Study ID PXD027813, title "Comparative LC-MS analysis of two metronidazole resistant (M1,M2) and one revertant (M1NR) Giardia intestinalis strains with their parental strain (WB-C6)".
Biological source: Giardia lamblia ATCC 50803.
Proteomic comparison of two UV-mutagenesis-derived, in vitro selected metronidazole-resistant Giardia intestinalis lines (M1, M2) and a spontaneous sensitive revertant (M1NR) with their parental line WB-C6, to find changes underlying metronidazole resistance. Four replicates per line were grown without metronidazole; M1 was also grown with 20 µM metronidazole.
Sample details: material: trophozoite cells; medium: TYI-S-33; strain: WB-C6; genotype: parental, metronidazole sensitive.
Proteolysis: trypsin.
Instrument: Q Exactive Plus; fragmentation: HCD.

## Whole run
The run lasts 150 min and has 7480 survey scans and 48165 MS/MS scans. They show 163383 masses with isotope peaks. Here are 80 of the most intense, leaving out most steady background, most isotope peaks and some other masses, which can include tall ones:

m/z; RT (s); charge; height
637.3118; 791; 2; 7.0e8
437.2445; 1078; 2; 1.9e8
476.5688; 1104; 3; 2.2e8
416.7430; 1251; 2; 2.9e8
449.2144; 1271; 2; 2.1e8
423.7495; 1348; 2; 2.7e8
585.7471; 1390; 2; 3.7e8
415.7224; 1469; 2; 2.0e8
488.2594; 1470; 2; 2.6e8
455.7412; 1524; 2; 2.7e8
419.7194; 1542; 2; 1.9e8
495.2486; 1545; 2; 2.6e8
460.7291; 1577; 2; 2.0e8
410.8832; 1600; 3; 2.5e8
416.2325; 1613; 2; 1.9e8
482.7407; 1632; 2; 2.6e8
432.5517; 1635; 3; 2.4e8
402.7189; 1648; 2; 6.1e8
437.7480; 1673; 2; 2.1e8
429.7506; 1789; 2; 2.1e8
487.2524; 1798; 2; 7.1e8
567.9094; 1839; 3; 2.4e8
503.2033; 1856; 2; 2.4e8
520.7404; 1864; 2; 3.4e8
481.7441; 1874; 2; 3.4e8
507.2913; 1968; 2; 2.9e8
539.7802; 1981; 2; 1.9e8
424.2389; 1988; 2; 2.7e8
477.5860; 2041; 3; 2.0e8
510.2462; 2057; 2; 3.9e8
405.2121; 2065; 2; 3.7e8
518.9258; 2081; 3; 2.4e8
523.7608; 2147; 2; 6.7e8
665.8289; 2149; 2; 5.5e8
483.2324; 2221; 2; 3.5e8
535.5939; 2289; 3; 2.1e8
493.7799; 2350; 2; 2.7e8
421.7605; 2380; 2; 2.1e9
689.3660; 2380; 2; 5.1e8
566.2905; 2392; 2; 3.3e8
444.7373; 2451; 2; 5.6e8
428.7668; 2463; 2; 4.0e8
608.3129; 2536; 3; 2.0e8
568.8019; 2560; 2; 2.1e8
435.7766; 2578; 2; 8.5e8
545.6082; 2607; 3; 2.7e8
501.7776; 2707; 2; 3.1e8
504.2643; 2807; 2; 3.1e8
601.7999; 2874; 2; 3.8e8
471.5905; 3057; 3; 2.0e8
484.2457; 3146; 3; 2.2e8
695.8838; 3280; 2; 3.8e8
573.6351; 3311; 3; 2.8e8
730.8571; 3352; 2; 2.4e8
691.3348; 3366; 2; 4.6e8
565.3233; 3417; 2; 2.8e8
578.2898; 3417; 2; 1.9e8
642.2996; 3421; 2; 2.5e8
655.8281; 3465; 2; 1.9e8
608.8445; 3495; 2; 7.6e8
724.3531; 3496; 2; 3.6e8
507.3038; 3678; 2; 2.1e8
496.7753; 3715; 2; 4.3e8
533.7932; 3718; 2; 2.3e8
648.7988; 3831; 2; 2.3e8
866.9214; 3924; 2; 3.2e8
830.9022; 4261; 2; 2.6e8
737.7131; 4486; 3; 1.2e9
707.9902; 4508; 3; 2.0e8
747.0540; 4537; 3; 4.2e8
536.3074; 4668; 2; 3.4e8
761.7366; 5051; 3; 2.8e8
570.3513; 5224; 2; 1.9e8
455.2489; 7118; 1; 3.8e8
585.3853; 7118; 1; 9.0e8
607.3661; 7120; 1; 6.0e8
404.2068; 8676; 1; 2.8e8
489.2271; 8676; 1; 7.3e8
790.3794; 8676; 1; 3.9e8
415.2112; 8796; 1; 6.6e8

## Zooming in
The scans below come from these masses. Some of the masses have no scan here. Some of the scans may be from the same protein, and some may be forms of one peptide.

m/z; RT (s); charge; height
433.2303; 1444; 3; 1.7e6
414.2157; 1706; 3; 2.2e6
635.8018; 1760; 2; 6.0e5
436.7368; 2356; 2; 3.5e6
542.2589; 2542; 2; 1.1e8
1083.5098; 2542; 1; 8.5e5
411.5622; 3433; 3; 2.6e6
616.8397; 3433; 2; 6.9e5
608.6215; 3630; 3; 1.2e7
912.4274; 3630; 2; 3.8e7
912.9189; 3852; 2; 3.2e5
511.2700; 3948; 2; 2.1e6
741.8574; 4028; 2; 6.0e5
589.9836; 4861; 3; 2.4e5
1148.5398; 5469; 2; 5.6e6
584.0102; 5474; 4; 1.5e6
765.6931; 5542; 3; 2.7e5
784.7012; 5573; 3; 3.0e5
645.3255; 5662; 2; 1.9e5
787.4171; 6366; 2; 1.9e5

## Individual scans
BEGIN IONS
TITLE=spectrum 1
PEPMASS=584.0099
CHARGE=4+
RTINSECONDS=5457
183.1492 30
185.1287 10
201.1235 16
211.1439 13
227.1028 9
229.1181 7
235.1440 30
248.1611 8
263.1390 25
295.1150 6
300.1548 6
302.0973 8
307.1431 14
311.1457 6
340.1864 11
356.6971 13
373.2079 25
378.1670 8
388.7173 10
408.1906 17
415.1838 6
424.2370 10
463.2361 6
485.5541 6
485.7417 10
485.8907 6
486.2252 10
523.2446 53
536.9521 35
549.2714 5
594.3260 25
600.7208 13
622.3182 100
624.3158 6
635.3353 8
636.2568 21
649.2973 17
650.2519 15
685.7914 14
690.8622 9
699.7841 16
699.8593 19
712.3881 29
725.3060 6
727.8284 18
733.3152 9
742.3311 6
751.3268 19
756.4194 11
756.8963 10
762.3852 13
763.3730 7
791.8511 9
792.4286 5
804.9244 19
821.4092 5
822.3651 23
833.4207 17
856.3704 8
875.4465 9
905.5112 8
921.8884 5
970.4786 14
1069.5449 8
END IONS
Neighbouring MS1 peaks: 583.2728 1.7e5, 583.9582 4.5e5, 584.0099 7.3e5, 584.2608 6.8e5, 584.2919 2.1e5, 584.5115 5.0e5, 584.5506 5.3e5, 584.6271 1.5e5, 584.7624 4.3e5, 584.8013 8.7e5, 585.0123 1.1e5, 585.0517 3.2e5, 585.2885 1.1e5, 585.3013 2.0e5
Best hit: YVDLSDDAPEGVVIAEVDC[Carbamidomethyl]TK with a calcium ion in place of two protons (+37.947 Da); the site is not settled [possible, 40%]
Source protein: Protein disulfide isomerase PDI3 (GL50803_0014670, E2RTT4), if the peptide is right
Fragment matches: a2 (235.1440); y2 (248.1611); b2 (263.1390); b3 (378.1670); y3 (408.1906); y13^2+ (727.8284); y6-H2O (733.3152); y6 (751.3268); y7 (822.3651); y17^2+ (921.8884)

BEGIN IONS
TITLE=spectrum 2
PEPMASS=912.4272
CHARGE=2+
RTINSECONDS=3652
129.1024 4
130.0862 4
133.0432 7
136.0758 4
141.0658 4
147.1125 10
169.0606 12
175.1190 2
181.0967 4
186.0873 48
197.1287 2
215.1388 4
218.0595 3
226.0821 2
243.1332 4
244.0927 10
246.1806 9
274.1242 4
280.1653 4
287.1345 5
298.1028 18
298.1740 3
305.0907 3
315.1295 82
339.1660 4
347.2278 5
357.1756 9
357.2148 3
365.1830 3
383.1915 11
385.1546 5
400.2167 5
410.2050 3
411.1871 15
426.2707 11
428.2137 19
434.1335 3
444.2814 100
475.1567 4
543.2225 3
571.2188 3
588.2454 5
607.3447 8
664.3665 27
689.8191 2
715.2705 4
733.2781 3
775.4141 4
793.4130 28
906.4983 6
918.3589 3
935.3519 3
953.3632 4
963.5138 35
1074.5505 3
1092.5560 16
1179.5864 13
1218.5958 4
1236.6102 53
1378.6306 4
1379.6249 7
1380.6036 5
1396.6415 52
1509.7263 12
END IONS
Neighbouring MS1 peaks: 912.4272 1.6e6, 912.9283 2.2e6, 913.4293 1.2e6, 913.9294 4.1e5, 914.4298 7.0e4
Best hit: ANELC[Carbamidomethyl]GSEGIEGYPTVK [confident, 99%]
Source protein: Protein disulfide isomerase PDI3 (GL50803_0014670, E2RTT4)
Fragment matches: y1-H2O (129.1024); y1-NH3 (130.0862); immonium C(cam) (133.0432); immonium Y (136.0758); y1 (147.1125); b2-NH3 (169.0606); b2 (186.0873); internal EL-CO (215.1388); internal C[Carbamidomethyl]G (218.0595); internal NE-H2O (226.0821); internal EL (243.1332); internal NE (244.0927); y2 (246.1806); internal LC[Carbamidomethyl] (274.1242); internal PTV-H2O (280.1653); a3 (287.1345); b3-NH3 (298.1028); internal PTV (298.1740); internal C[Carbamidomethyl]GS (305.0907); b3 (315.1295); internal NEL-H2O (339.1660); y3 (347.2278); internal NEL (357.1756); a4 (400.2167); b4-H2O (410.2050); b4-NH3 (411.1871); y4-H2O (426.2707); b4 (428.2137); internal C[Carbamidomethyl]GSE (434.1335); y4 (444.2814); b5-NH3 (571.2188); b5 (588.2454); y5 (607.3447); y6 (664.3665); y13-H2O^2+ (689.8191); b7-NH3 (715.2705); y7 (793.4130); y8 (906.4983); b9 (918.3589); y9 (963.5138); y10-H2O (1074.5505); y10 (1092.5560); y11 (1179.5864); y12-H2O (1218.5958); y12 (1236.6102); y13-H2O (1378.6306); y13-NH3 (1379.6249); y13 (1396.6415); y14 (1509.7263)

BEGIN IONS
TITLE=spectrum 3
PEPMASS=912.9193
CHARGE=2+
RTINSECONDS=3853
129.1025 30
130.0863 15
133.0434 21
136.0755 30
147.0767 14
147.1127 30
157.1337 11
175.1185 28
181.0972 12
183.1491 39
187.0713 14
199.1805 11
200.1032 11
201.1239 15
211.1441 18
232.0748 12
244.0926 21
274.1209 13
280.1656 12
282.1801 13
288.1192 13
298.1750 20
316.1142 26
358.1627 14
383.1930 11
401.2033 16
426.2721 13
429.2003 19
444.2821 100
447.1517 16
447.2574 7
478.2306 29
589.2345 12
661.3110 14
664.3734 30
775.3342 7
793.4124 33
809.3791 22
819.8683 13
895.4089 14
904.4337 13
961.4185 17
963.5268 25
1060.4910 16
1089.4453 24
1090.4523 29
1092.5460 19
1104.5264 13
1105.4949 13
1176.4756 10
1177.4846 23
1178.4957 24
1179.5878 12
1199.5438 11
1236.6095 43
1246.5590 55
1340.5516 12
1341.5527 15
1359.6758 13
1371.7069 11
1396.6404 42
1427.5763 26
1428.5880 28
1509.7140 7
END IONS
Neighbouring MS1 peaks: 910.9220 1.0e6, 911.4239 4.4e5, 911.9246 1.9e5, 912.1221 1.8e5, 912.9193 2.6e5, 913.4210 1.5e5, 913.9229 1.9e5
Relative to scan 2, the neutral mass is about 0.98 Da heavier. The peaks in common include that scan's y6, y7, y9, y10, y11, y12, y13 and y14. Shifted by that mass: that scan's b2 to 187.0713, b3 to 316.1142, b4 to 429.2003, b5 to 589.2345.
Best hit: AN[Deamidated]ELC[Carbamidomethyl]GSEGIEGYPTVK [confident, 98%]
Source protein: Protein disulfide isomerase PDI3 (GL50803_0014670, E2RTT4)
Fragment matches: y1-H2O (129.1025); y1-NH3 (130.0863); immonium C(cam) (133.0434); immonium Y (136.0755); y1 (147.1127); b2 (187.0713); internal PTV-H2O (280.1656); a3 (288.1192); internal PTV (298.1750); b3 (316.1142); internal N[Deamidated]EL (358.1627); a4 (401.2033); y4-H2O (426.2721); b4 (429.2003); y4 (444.2821); b5 (589.2345); y6 (664.3734); y7 (793.4124); y9 (963.5268); y10 (1092.5460); y11 (1179.5878); y12 (1236.6095); y13 (1396.6404); y14 (1509.7140)

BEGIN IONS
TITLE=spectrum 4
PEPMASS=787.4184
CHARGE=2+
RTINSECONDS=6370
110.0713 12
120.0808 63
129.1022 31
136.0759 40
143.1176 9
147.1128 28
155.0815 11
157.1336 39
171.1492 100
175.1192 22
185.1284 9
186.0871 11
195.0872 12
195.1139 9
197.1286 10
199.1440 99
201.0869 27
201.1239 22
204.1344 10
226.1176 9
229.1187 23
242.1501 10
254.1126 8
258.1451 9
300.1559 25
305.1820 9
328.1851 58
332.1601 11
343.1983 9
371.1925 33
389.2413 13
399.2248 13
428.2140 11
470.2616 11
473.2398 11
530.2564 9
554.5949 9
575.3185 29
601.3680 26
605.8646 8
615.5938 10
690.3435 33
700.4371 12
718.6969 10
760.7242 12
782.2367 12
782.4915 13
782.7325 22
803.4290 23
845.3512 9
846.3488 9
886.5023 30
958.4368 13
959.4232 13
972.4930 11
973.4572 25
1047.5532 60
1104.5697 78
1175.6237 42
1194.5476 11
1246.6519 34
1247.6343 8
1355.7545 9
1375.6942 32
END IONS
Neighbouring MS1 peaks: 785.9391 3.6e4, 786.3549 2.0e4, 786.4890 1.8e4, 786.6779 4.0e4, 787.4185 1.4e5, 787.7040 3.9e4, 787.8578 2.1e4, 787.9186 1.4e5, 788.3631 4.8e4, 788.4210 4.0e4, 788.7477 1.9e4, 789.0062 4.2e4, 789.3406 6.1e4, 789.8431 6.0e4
Best hit: VVEAAGPFLDWLEK [confident, 99%]
Source protein: Eukaryotic translation initiation factor 5 (GL50803_0015538, A8B4T4)
Fragment matches: immonium F (120.0808); y1-H2O (129.1022); y1 (147.1128); internal GP (155.0815); a2 (171.1492); b2 (199.1440); internal EA (201.0869); internal VE-CO (201.1239); internal AGP (226.1176); internal VE (229.1187); y2-H2O (258.1451); internal VEA (300.1559); b3 (328.1851); internal VEAA (371.1925); y3 (389.2413); b4 (399.2248); b5 (470.2616); internal PFLD (473.2398); y4 (575.3185); y5 (690.3435); y6 (803.4290); y8 (1047.5532); y9 (1104.5697); y10 (1175.6237); y11 (1246.6519); y12 (1375.6942)

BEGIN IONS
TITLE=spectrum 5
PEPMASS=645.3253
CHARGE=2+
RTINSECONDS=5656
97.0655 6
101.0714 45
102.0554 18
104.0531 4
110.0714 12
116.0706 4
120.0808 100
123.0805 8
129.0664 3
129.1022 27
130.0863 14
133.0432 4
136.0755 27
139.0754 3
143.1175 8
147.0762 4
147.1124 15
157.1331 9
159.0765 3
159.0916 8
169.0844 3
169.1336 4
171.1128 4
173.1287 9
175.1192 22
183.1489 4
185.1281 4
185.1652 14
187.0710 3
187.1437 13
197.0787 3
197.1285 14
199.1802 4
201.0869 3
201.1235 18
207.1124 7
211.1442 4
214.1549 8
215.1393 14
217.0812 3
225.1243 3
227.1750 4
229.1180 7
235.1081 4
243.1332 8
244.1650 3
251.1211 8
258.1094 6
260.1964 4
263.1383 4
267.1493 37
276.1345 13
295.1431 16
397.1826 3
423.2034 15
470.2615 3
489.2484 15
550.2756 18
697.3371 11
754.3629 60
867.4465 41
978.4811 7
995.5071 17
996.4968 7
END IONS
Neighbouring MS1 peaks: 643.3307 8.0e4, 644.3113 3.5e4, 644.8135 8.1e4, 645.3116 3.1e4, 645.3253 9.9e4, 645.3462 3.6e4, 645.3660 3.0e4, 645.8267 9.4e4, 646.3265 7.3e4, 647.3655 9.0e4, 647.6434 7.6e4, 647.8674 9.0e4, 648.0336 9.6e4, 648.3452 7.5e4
Best hit: FFQLGFGNFGR [confident, 99%]
Source protein: Eukaryotic translation initiation factor 5 (GL50803_0015538, A8B4T4)
Fragment matches: immonium Q (101.0714); immonium F (120.0808); internal LG-CO (143.1175); internal LG (171.1128); y1 (175.1192); a2 (267.1493); internal FQ (276.1345); b2 (295.1431); b3 (423.2034); y5 (550.2756); y6 (697.3371); y7 (754.3629); y8 (867.4465); y9-NH3 (978.4811); y9 (995.5071)

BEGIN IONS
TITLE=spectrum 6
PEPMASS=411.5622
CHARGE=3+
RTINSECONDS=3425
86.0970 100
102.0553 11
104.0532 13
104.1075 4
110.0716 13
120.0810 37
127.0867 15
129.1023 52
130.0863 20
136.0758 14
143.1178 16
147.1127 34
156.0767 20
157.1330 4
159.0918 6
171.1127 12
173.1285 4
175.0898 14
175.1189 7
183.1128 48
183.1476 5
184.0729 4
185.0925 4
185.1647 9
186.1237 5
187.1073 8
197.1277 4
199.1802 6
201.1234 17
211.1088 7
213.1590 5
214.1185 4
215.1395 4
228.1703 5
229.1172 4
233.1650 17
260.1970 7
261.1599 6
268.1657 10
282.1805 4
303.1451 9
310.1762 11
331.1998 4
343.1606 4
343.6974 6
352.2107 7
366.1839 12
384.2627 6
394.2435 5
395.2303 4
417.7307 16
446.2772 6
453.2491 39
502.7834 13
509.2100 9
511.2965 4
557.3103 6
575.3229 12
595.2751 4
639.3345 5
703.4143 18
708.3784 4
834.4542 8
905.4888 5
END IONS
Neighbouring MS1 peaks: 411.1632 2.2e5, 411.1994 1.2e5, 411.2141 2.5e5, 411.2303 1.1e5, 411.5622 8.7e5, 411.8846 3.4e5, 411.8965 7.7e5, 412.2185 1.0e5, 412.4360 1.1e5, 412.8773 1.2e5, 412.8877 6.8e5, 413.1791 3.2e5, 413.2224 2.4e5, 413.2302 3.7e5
Best hit: EVVAMKEWIK [confident, 99%]
Source protein: Protein disulfide isomerase PDI3 (GL50803_0014670, E2RTT4)
Fragment matches: immonium L/I (86.0970); a1 (102.0553); immonium M (104.0532); y1-H2O (129.1023); y1-NH3 (130.0863); internal VA-CO (143.1178); y1 (147.1127); immonium W (159.0918); internal VA (171.1127); a2 (201.1234); b2-H2O (211.1088); b2 (229.1172); y2 (260.1970); b3-H2O (310.1762); y5-NH3^2+ (343.6974); y5^2+ (352.2107); y6^2+ (417.7307); y3 (446.2772); y7^2+ (453.2491); y8^2+ (502.7834); y4-H2O (557.3103); y4 (575.3229); y5 (703.4143); y6 (834.4542); y7 (905.4888)

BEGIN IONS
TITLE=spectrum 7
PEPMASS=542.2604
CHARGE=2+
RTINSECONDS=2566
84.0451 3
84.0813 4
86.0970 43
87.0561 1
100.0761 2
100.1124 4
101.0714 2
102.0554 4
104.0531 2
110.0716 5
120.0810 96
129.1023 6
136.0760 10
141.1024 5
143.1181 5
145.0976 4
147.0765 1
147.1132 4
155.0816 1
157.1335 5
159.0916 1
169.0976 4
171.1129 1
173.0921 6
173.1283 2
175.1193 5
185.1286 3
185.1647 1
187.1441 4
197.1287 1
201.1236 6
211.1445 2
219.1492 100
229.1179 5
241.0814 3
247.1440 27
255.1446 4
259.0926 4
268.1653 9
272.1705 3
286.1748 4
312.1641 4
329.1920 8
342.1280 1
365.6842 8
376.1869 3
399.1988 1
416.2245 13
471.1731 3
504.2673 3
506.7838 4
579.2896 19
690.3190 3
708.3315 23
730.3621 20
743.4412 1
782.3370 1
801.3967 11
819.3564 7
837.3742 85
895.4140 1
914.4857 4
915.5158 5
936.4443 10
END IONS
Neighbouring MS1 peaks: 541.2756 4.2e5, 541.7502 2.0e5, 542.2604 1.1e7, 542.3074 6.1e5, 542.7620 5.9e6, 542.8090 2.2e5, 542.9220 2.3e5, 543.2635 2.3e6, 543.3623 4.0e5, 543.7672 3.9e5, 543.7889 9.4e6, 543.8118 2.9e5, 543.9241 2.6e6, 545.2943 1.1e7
Best hit: FVEEYSGPR [confident, 99%]
Source protein: Protein disulfide isomerase PDI3 (GL50803_0014670, E2RTT4)
Fragment matches: immonium E-H2O (84.0451); immonium E (102.0554); immonium F (120.0810); immonium Y (136.0760); internal GP (155.0816); y1 (175.1193); internal VE-CO (201.1236); a2 (219.1492); internal VE (229.1179); internal EE-H2O (241.0814); b2 (247.1440); y2-NH3 (255.1446); internal EE (259.0926); y2 (272.1705); y3-NH3 (312.1641); y3 (329.1920); b3 (376.1869); y4-NH3 (399.1988); y4 (416.2245); y5 (579.2896); y6-H2O (690.3190); y6 (708.3315); y7-H2O (819.3564); y7 (837.3742); y8 (936.4443)

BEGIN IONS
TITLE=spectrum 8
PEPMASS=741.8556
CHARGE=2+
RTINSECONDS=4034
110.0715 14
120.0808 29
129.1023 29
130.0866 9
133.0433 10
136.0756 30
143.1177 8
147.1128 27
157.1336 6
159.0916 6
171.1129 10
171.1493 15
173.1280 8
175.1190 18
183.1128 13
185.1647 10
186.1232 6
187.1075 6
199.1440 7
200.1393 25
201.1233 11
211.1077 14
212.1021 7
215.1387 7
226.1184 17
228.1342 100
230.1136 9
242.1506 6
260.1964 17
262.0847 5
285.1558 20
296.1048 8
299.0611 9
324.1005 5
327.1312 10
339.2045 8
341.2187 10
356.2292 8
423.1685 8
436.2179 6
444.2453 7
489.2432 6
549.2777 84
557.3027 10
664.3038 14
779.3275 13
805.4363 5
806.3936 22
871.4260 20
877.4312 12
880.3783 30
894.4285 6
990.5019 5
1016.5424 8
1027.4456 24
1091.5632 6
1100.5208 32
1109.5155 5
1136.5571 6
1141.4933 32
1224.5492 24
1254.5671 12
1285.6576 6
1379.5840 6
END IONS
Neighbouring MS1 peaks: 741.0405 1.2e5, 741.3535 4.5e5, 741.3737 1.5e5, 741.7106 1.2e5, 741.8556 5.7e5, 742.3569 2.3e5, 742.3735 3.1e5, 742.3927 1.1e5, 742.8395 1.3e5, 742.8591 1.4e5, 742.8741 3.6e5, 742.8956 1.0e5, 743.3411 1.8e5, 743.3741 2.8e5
Best hit: ININFTDDPNYR isolated at M+1 [confident, 99%]
Source protein: Eukaryotic translation initiation factor 5 (GL50803_0015538, A8B4T4)
Fragment matches: immonium F (120.0808); immonium Y (136.0756); y1 (175.1190); a2 (200.1393); b2-NH3 (211.1077); internal PN (212.1021); b2 (228.1342); internal DPN (327.1312); b3 (341.2187); internal NINF (489.2432); y4 (549.2777); y5 (664.3038); y6 (779.3275); y7 (880.3783); y8 (1027.4456); y9 (1141.4933); y10 (1254.5671)

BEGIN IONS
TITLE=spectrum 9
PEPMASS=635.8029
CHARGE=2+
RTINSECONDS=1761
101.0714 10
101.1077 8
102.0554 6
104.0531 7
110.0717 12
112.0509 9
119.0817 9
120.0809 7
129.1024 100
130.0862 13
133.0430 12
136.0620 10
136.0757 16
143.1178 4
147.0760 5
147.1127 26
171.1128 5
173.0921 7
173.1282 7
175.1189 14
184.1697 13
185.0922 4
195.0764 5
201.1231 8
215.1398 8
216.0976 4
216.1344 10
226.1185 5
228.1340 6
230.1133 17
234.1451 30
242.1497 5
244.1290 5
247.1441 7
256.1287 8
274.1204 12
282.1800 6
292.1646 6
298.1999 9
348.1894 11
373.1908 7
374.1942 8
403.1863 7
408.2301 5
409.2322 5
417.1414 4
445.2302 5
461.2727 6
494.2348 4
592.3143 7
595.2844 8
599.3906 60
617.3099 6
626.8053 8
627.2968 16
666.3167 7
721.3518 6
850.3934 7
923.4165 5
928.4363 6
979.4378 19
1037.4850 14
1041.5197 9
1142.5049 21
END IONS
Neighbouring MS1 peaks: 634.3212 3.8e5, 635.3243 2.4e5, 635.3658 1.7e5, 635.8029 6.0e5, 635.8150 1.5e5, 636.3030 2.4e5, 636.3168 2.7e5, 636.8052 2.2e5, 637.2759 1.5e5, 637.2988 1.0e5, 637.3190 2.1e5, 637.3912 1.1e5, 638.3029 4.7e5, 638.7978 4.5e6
Best hit: KYEEEMLNSK [confident, 99%]
Source protein: Eukaryotic translation initiation factor 5 (GL50803_0015538, A8B4T4)
Fragment matches: a1 (101.1077); immonium E (102.0554); immonium M (104.0531); y1-H2O (129.1024); y1-NH3 (130.0862); immonium Y (136.0757); y1 (147.1127); y2-H2O (216.1344); y2 (234.1451); b2 (292.1646); y3 (348.1894); y4 (461.2727); y5 (592.3143); precursor-H2O^2+ (626.8053); precursor-NH3^2+ (627.2968); y6 (721.3518); y7 (850.3934); b7 (923.4165); y8 (979.4378); y9 (1142.5049)

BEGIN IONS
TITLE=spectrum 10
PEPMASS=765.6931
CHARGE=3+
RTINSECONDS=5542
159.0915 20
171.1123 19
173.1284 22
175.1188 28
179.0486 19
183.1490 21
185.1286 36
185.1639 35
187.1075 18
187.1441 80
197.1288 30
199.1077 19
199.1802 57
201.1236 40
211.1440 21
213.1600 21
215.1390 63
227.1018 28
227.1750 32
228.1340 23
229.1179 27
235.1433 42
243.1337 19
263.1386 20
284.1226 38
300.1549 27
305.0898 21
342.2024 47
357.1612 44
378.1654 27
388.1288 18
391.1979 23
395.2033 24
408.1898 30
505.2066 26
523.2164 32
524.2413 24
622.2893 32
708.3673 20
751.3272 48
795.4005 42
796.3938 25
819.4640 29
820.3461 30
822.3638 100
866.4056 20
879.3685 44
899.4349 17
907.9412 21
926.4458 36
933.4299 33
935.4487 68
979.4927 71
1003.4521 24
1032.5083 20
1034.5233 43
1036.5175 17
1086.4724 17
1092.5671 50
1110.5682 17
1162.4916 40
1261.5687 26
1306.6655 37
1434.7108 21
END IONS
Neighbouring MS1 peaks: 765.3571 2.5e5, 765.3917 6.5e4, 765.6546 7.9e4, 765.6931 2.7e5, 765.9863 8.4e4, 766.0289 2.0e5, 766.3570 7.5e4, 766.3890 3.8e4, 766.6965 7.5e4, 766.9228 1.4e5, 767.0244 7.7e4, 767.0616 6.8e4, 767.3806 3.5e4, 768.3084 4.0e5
Best hit: YVDLSDDAPEGVVIAEVDC[Carbamidomethyl]TK [confident, 99%]
Source protein: Protein disulfide isomerase PDI3 (GL50803_0014670, E2RTT4)
Fragment matches: a2 (235.1433); b2 (263.1386); internal DAP (284.1226); internal AEV (300.1549); b3 (378.1654); y3 (408.1898); y4-H2O (505.2066); y4 (523.2164); y5 (622.2893); y6 (751.3272); y7 (822.3638); b8 (879.3685); y8 (935.4487); y9 (1034.5233); b11 (1162.4916); b12 (1261.5687)

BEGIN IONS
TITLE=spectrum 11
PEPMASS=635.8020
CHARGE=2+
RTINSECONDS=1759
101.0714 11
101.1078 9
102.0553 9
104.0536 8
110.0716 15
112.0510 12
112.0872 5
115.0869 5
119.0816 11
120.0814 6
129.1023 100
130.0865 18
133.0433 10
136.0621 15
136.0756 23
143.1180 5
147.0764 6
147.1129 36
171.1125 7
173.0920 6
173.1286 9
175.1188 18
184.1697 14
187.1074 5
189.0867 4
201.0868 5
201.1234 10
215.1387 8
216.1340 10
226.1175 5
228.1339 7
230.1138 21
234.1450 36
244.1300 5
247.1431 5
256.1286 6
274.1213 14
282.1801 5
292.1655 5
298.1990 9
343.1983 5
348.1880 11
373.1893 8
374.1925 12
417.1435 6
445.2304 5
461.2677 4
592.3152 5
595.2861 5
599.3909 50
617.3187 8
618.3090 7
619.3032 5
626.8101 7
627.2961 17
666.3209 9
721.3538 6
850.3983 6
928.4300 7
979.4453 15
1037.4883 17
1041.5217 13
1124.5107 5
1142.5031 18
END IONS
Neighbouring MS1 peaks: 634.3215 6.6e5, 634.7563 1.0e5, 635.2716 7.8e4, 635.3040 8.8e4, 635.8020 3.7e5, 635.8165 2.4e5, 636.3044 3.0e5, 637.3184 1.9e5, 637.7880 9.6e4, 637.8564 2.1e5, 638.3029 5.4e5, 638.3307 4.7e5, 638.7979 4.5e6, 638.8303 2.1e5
The same precursor as scan 9 and at about the same time. Shared peaks include that scan's y2, y3, y4, y5, y6, y7, y8 and y9.
Best hit: KYEEEMLNSK [confident, 99%]
Source protein: Eukaryotic translation initiation factor 5 (GL50803_0015538, A8B4T4)
Fragment matches: a1 (101.1078); immonium E (102.0553); immonium M (104.0536); y1-H2O (129.1023); y1-NH3 (130.0865); immonium Y (136.0756); y1 (147.1129); y2-H2O (216.1340); y2 (234.1450); b2 (292.1655); y3 (348.1880); y4 (461.2677); y5 (592.3152); precursor-NH3^2+ (627.2961); y6 (721.3538); y7 (850.3983); y8 (979.4453); y9 (1142.5031)

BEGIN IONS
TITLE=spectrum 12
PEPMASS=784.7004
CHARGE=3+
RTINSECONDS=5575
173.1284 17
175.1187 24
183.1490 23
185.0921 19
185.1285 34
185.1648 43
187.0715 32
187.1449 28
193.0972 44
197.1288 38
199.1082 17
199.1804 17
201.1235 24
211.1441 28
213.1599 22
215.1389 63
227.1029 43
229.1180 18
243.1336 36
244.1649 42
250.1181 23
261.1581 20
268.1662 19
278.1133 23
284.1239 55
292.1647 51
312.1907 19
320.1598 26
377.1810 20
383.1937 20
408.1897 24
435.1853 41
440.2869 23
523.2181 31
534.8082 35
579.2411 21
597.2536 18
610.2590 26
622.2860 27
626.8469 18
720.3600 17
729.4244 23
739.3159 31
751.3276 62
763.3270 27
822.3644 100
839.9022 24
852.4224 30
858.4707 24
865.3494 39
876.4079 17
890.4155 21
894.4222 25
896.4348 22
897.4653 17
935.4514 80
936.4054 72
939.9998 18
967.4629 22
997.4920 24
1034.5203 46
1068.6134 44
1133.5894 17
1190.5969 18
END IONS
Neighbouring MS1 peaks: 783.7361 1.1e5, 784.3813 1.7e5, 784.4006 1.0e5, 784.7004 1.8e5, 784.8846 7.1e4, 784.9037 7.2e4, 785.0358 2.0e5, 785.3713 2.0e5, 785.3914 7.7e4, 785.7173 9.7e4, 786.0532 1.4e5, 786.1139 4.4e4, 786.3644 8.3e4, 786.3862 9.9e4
Compared with scan 10, the neutral mass is about 57.02 Da heavier. The peaks in common include scan 10's y3, y4, y5, y6, y7, y8 and y9. Shifted by that mass: that scan's b2 to 320.1598, b3 to 435.1853, b8 to 936.4054.
Best hit: [Carbamidomethyl]-YVDLSDDAPEGVVIAEVDC[Carbamidomethyl]TK [likely, 65%]
Source protein: Protein disulfide isomerase PDI3 (GL50803_0014670, E2RTT4), if the peptide is right
Fragment matches: a1 (193.0972); internal DAP (284.1239); a2 (292.1647); b2 (320.1598); internal PEGV (383.1937); y3 (408.1897); b3 (435.1853); y4 (523.2181); y5 (622.2860); y6 (751.3276); y7 (822.3644); b7 (865.3494); y8 (935.4514); b8 (936.4054); y9 (1034.5203); y10 (1133.5894); y11 (1190.5969)

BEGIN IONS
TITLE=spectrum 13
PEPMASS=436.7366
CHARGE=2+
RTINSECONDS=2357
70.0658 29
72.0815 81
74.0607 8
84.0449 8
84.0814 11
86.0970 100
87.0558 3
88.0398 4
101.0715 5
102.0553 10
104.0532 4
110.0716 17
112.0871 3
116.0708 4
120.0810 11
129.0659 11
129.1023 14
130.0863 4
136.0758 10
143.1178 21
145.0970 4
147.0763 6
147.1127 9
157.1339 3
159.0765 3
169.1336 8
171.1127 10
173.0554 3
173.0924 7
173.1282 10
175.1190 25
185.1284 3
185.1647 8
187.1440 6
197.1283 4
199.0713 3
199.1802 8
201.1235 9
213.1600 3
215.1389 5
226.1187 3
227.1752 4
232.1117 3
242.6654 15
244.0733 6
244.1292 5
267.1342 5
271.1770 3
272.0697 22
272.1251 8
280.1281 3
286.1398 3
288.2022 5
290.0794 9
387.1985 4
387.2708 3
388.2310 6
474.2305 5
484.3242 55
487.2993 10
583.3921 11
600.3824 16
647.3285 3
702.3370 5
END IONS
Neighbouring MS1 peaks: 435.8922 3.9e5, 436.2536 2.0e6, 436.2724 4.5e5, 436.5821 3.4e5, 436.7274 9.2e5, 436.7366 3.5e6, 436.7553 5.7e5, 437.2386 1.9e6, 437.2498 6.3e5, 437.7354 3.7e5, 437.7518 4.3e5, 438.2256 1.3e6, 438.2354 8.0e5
Best hit: EC[Carbamidomethyl]VPVLR [confident, 99%]
Source protein: Eukaryotic translation initiation factor 5 (GL50803_0015538, A8B4T4)
Fragment matches: immonium P (70.0658); immonium V (72.0815); immonium E-H2O (84.0449); immonium L/I (86.0970); a1 (102.0553); immonium R-NH3 (112.0871); internal VP-CO (169.1336); y1 (175.1190); internal VL-CO (185.1647); internal VP (197.1283); internal VL (213.1600); y4^2+ (242.6654); y2-NH3 (271.1770); b2-H2O (272.0697); y2 (288.2022); b2 (290.0794); y3 (387.2708); y4 (484.3242); y5 (583.3921)
Likely also present: GLDLSPDR/2 at m/z 436.73, with b2 (171.1127); b3 (286.1398); y3 (387.1985); y4 (474.2305); y6 (702.3370)

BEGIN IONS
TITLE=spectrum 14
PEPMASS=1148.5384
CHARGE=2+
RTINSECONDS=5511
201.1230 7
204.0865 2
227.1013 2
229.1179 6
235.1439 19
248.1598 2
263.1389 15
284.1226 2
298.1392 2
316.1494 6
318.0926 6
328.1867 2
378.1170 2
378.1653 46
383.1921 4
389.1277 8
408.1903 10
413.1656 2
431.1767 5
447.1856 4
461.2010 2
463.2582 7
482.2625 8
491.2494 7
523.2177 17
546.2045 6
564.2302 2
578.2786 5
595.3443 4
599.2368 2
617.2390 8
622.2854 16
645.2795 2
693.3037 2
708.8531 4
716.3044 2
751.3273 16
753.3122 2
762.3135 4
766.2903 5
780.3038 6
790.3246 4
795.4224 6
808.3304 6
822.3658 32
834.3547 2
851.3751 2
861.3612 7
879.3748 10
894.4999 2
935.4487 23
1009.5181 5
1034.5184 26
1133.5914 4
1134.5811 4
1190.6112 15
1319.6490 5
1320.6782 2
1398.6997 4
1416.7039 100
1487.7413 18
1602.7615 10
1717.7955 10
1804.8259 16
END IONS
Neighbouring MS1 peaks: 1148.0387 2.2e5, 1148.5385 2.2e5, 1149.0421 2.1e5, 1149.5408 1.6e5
Best hit: YVDLSDDAPEGVVIAEVDC[Carbamidomethyl]TK isolated at M+1 [confident, 99%]
Source protein: Protein disulfide isomerase PDI3 (GL50803_0014670, E2RTT4)
Fragment matches: internal LS (201.1230); internal PE (227.1013); internal DL (229.1179); a2 (235.1439); y2 (248.1598); b2 (263.1389); internal DAP (284.1226); internal APE (298.1392); internal DLS (316.1494); internal SDD (318.0926); internal VDL (328.1867); b3 (378.1653); internal PEGV (383.1921); internal SDDA (389.1277); y3 (408.1903); internal DAPE (413.1656); internal DLSD (431.1767); a4 (463.2582); internal PEGVV (482.2625); b4 (491.2494); y4 (523.2177); b5 (578.2786); internal PEGVVI (595.3443); y5 (622.2854); b6 (693.3037); y13^2+ (708.8531); y6 (751.3273); b7-H2O (790.3246); b7 (808.3304); y7 (822.3658); a8 (851.3751); b8-H2O (861.3612); b8 (879.3748); y8 (935.4487); y9 (1034.5184); y10 (1133.5914); y11 (1190.6112); y12 (1319.6490); y13-H2O (1398.6997); y13 (1416.7039); y14 (1487.7413); y15 (1602.7615); y16 (1717.7955); y17 (1804.8259)

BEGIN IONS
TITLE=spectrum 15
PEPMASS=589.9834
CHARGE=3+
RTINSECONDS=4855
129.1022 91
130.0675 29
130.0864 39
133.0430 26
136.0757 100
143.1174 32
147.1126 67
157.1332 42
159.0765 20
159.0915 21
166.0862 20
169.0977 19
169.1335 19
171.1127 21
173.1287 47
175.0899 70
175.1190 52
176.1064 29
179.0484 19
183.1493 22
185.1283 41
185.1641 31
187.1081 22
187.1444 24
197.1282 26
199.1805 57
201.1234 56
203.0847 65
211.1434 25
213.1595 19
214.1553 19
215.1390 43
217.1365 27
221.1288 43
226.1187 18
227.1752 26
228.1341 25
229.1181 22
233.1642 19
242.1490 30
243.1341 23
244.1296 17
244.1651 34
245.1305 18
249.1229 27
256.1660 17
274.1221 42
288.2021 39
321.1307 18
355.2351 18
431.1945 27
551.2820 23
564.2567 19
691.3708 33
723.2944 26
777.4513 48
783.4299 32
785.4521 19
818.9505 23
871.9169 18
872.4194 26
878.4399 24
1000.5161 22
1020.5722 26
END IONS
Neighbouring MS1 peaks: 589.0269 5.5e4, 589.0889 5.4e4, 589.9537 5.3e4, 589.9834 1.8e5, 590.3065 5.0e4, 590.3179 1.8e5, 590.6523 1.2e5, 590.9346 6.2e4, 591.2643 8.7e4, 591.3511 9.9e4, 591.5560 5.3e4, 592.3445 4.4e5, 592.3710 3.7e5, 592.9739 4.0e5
Best hit: MAALFDVDKPALSYVK [probable, 90%]
Source protein: Eukaryotic translation initiation factor 5 (GL50803_0015538, A8B4T4)
Fragment matches: y1-H2O (129.1022); y1-NH3 (130.0864); immonium Y (136.0757); y1 (147.1126); a2 (175.0899); b2 (203.0847); internal AAL (256.1660); b3 (274.1221); y12^2+ (691.3708); y7 (777.4513); y14^2+ (783.4299); y15^2+ (818.9505); y9 (1020.5722)

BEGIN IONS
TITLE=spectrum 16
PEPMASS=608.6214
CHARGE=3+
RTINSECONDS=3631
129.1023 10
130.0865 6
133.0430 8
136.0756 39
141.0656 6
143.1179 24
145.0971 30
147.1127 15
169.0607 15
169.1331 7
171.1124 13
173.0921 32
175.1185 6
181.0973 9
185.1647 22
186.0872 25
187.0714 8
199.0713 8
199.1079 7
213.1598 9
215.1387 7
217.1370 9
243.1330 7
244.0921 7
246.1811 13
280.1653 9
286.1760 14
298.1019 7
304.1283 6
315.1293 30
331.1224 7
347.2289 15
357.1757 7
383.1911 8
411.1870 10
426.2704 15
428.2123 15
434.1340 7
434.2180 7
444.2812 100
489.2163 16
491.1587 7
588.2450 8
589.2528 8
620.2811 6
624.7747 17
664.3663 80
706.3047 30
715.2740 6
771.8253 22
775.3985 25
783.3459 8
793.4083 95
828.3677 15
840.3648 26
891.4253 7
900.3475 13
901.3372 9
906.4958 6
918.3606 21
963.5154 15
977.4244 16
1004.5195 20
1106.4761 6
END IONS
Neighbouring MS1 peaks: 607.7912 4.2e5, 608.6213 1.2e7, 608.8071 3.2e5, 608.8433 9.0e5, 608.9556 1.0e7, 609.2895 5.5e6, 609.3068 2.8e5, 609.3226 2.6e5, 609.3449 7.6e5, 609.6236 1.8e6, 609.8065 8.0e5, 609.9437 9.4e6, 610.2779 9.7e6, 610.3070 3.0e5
The same neutral mass as scan 2, in a different charge state and at about the same time. Shared peaks include that scan's y1, y2, y3, y4, y6, y7, y8 and y9.
Best hit: ANELC[Carbamidomethyl]GSEGIEGYPTVK [confident, 99%]
Source protein: Protein disulfide isomerase PDI3 (GL50803_0014670, E2RTT4)
Fragment matches: y1-H2O (129.1023); y1-NH3 (130.0865); immonium C(cam) (133.0430); immonium Y (136.0756); internal GI-CO (143.1179); y1 (147.1127); b2-NH3 (169.0607); internal GI (171.1124); internal PT-H2O (181.0973); b2 (186.0872); internal EG (187.0714); internal PT (199.1079); internal EL-CO (215.1387); internal EL (243.1330); internal NE (244.0921); y2 (246.1811); b3-NH3 (298.1019); b3 (315.1293); internal GSEG (331.1224); y3 (347.2289); internal NEL (357.1757); b4-NH3 (411.1870); y4-H2O (426.2704); b4 (428.2123); internal C[Carbamidomethyl]GSE (434.1340); y4 (444.2812); b5 (588.2450); y6 (664.3663); b7-NH3 (715.2740); y7-H2O (775.3985); y7 (793.4083); b9-H2O (900.3475); b9-NH3 (901.3372); y8 (906.4958); b9 (918.3606); y9 (963.5154)

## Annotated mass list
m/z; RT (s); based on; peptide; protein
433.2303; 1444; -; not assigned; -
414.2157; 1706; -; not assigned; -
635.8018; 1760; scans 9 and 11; KYEEEMLNSK; Eukaryotic translation initiation factor 5 (A8B4T4)
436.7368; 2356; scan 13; EC[Carbamidomethyl]VPVLR; Eukaryotic translation initiation factor 5 (A8B4T4)
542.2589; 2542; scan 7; FVEEYSGPR; Protein disulfide isomerase PDI3 (E2RTT4)
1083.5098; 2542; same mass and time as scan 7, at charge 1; FVEEYSGPR; Protein disulfide isomerase PDI3 (E2RTT4)
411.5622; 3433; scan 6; EVVAMKEWIK; Protein disulfide isomerase PDI3 (E2RTT4)
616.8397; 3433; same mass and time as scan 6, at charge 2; EVVAMKEWIK; Protein disulfide isomerase PDI3 (E2RTT4)
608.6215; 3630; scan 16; ANELC[Carbamidomethyl]GSEGIEGYPTVK; Protein disulfide isomerase PDI3 (E2RTT4)
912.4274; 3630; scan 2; ANELC[Carbamidomethyl]GSEGIEGYPTVK; Protein disulfide isomerase PDI3 (E2RTT4)
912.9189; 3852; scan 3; AN[Deamidated]ELC[Carbamidomethyl]GSEGIEGYPTVK; Protein disulfide isomerase PDI3 (E2RTT4)
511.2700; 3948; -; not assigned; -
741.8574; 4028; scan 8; ININFTDDPNYR isolated at M+1; Eukaryotic translation initiation factor 5 (A8B4T4)
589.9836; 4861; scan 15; MAALFDVDKPALSYVK; Eukaryotic translation initiation factor 5 (A8B4T4)
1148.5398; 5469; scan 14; YVDLSDDAPEGVVIAEVDC[Carbamidomethyl]TK isolated at M+1; Protein disulfide isomerase PDI3 (E2RTT4)
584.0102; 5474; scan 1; YVDLSDDAPEGVVIAEVDC[Carbamidomethyl]TK with a calcium ion in place of two protons (+37.947 Da); the site is not settled (only a guess); Protein disulfide isomerase PDI3 (E2RTT4), if the peptide is right
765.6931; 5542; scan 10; YVDLSDDAPEGVVIAEVDC[Carbamidomethyl]TK; Protein disulfide isomerase PDI3 (E2RTT4)
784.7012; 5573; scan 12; [Carbamidomethyl]-YVDLSDDAPEGVVIAEVDC[Carbamidomethyl]TK (uncertain); Protein disulfide isomerase PDI3 (E2RTT4), if the peptide is right
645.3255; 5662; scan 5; FFQLGFGNFGR; Eukaryotic translation initiation factor 5 (A8B4T4)
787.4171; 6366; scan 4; VVEAAGPFLDWLEK; Eukaryotic translation initiation factor 5 (A8B4T4)

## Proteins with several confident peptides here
- Scans 2, 3, 6, 7, 10, 14 and 16: 4 peptides of Protein disulfide isomerase PDI3 (GL50803_0014670, E2RTT4). These scans cover residues 51-88 and 95-113 of its 116 residues. Scans 1 and 12 may belong here too.
- Scans 4, 5, 8, 9, 11, 13 and 15: 6 peptides of Eukaryotic translation initiation factor 5 (GL50803_0015538, A8B4T4). These scans cover residues 4-15, 56-66, 214-236, 257-266 and 308-321 of its 337 residues.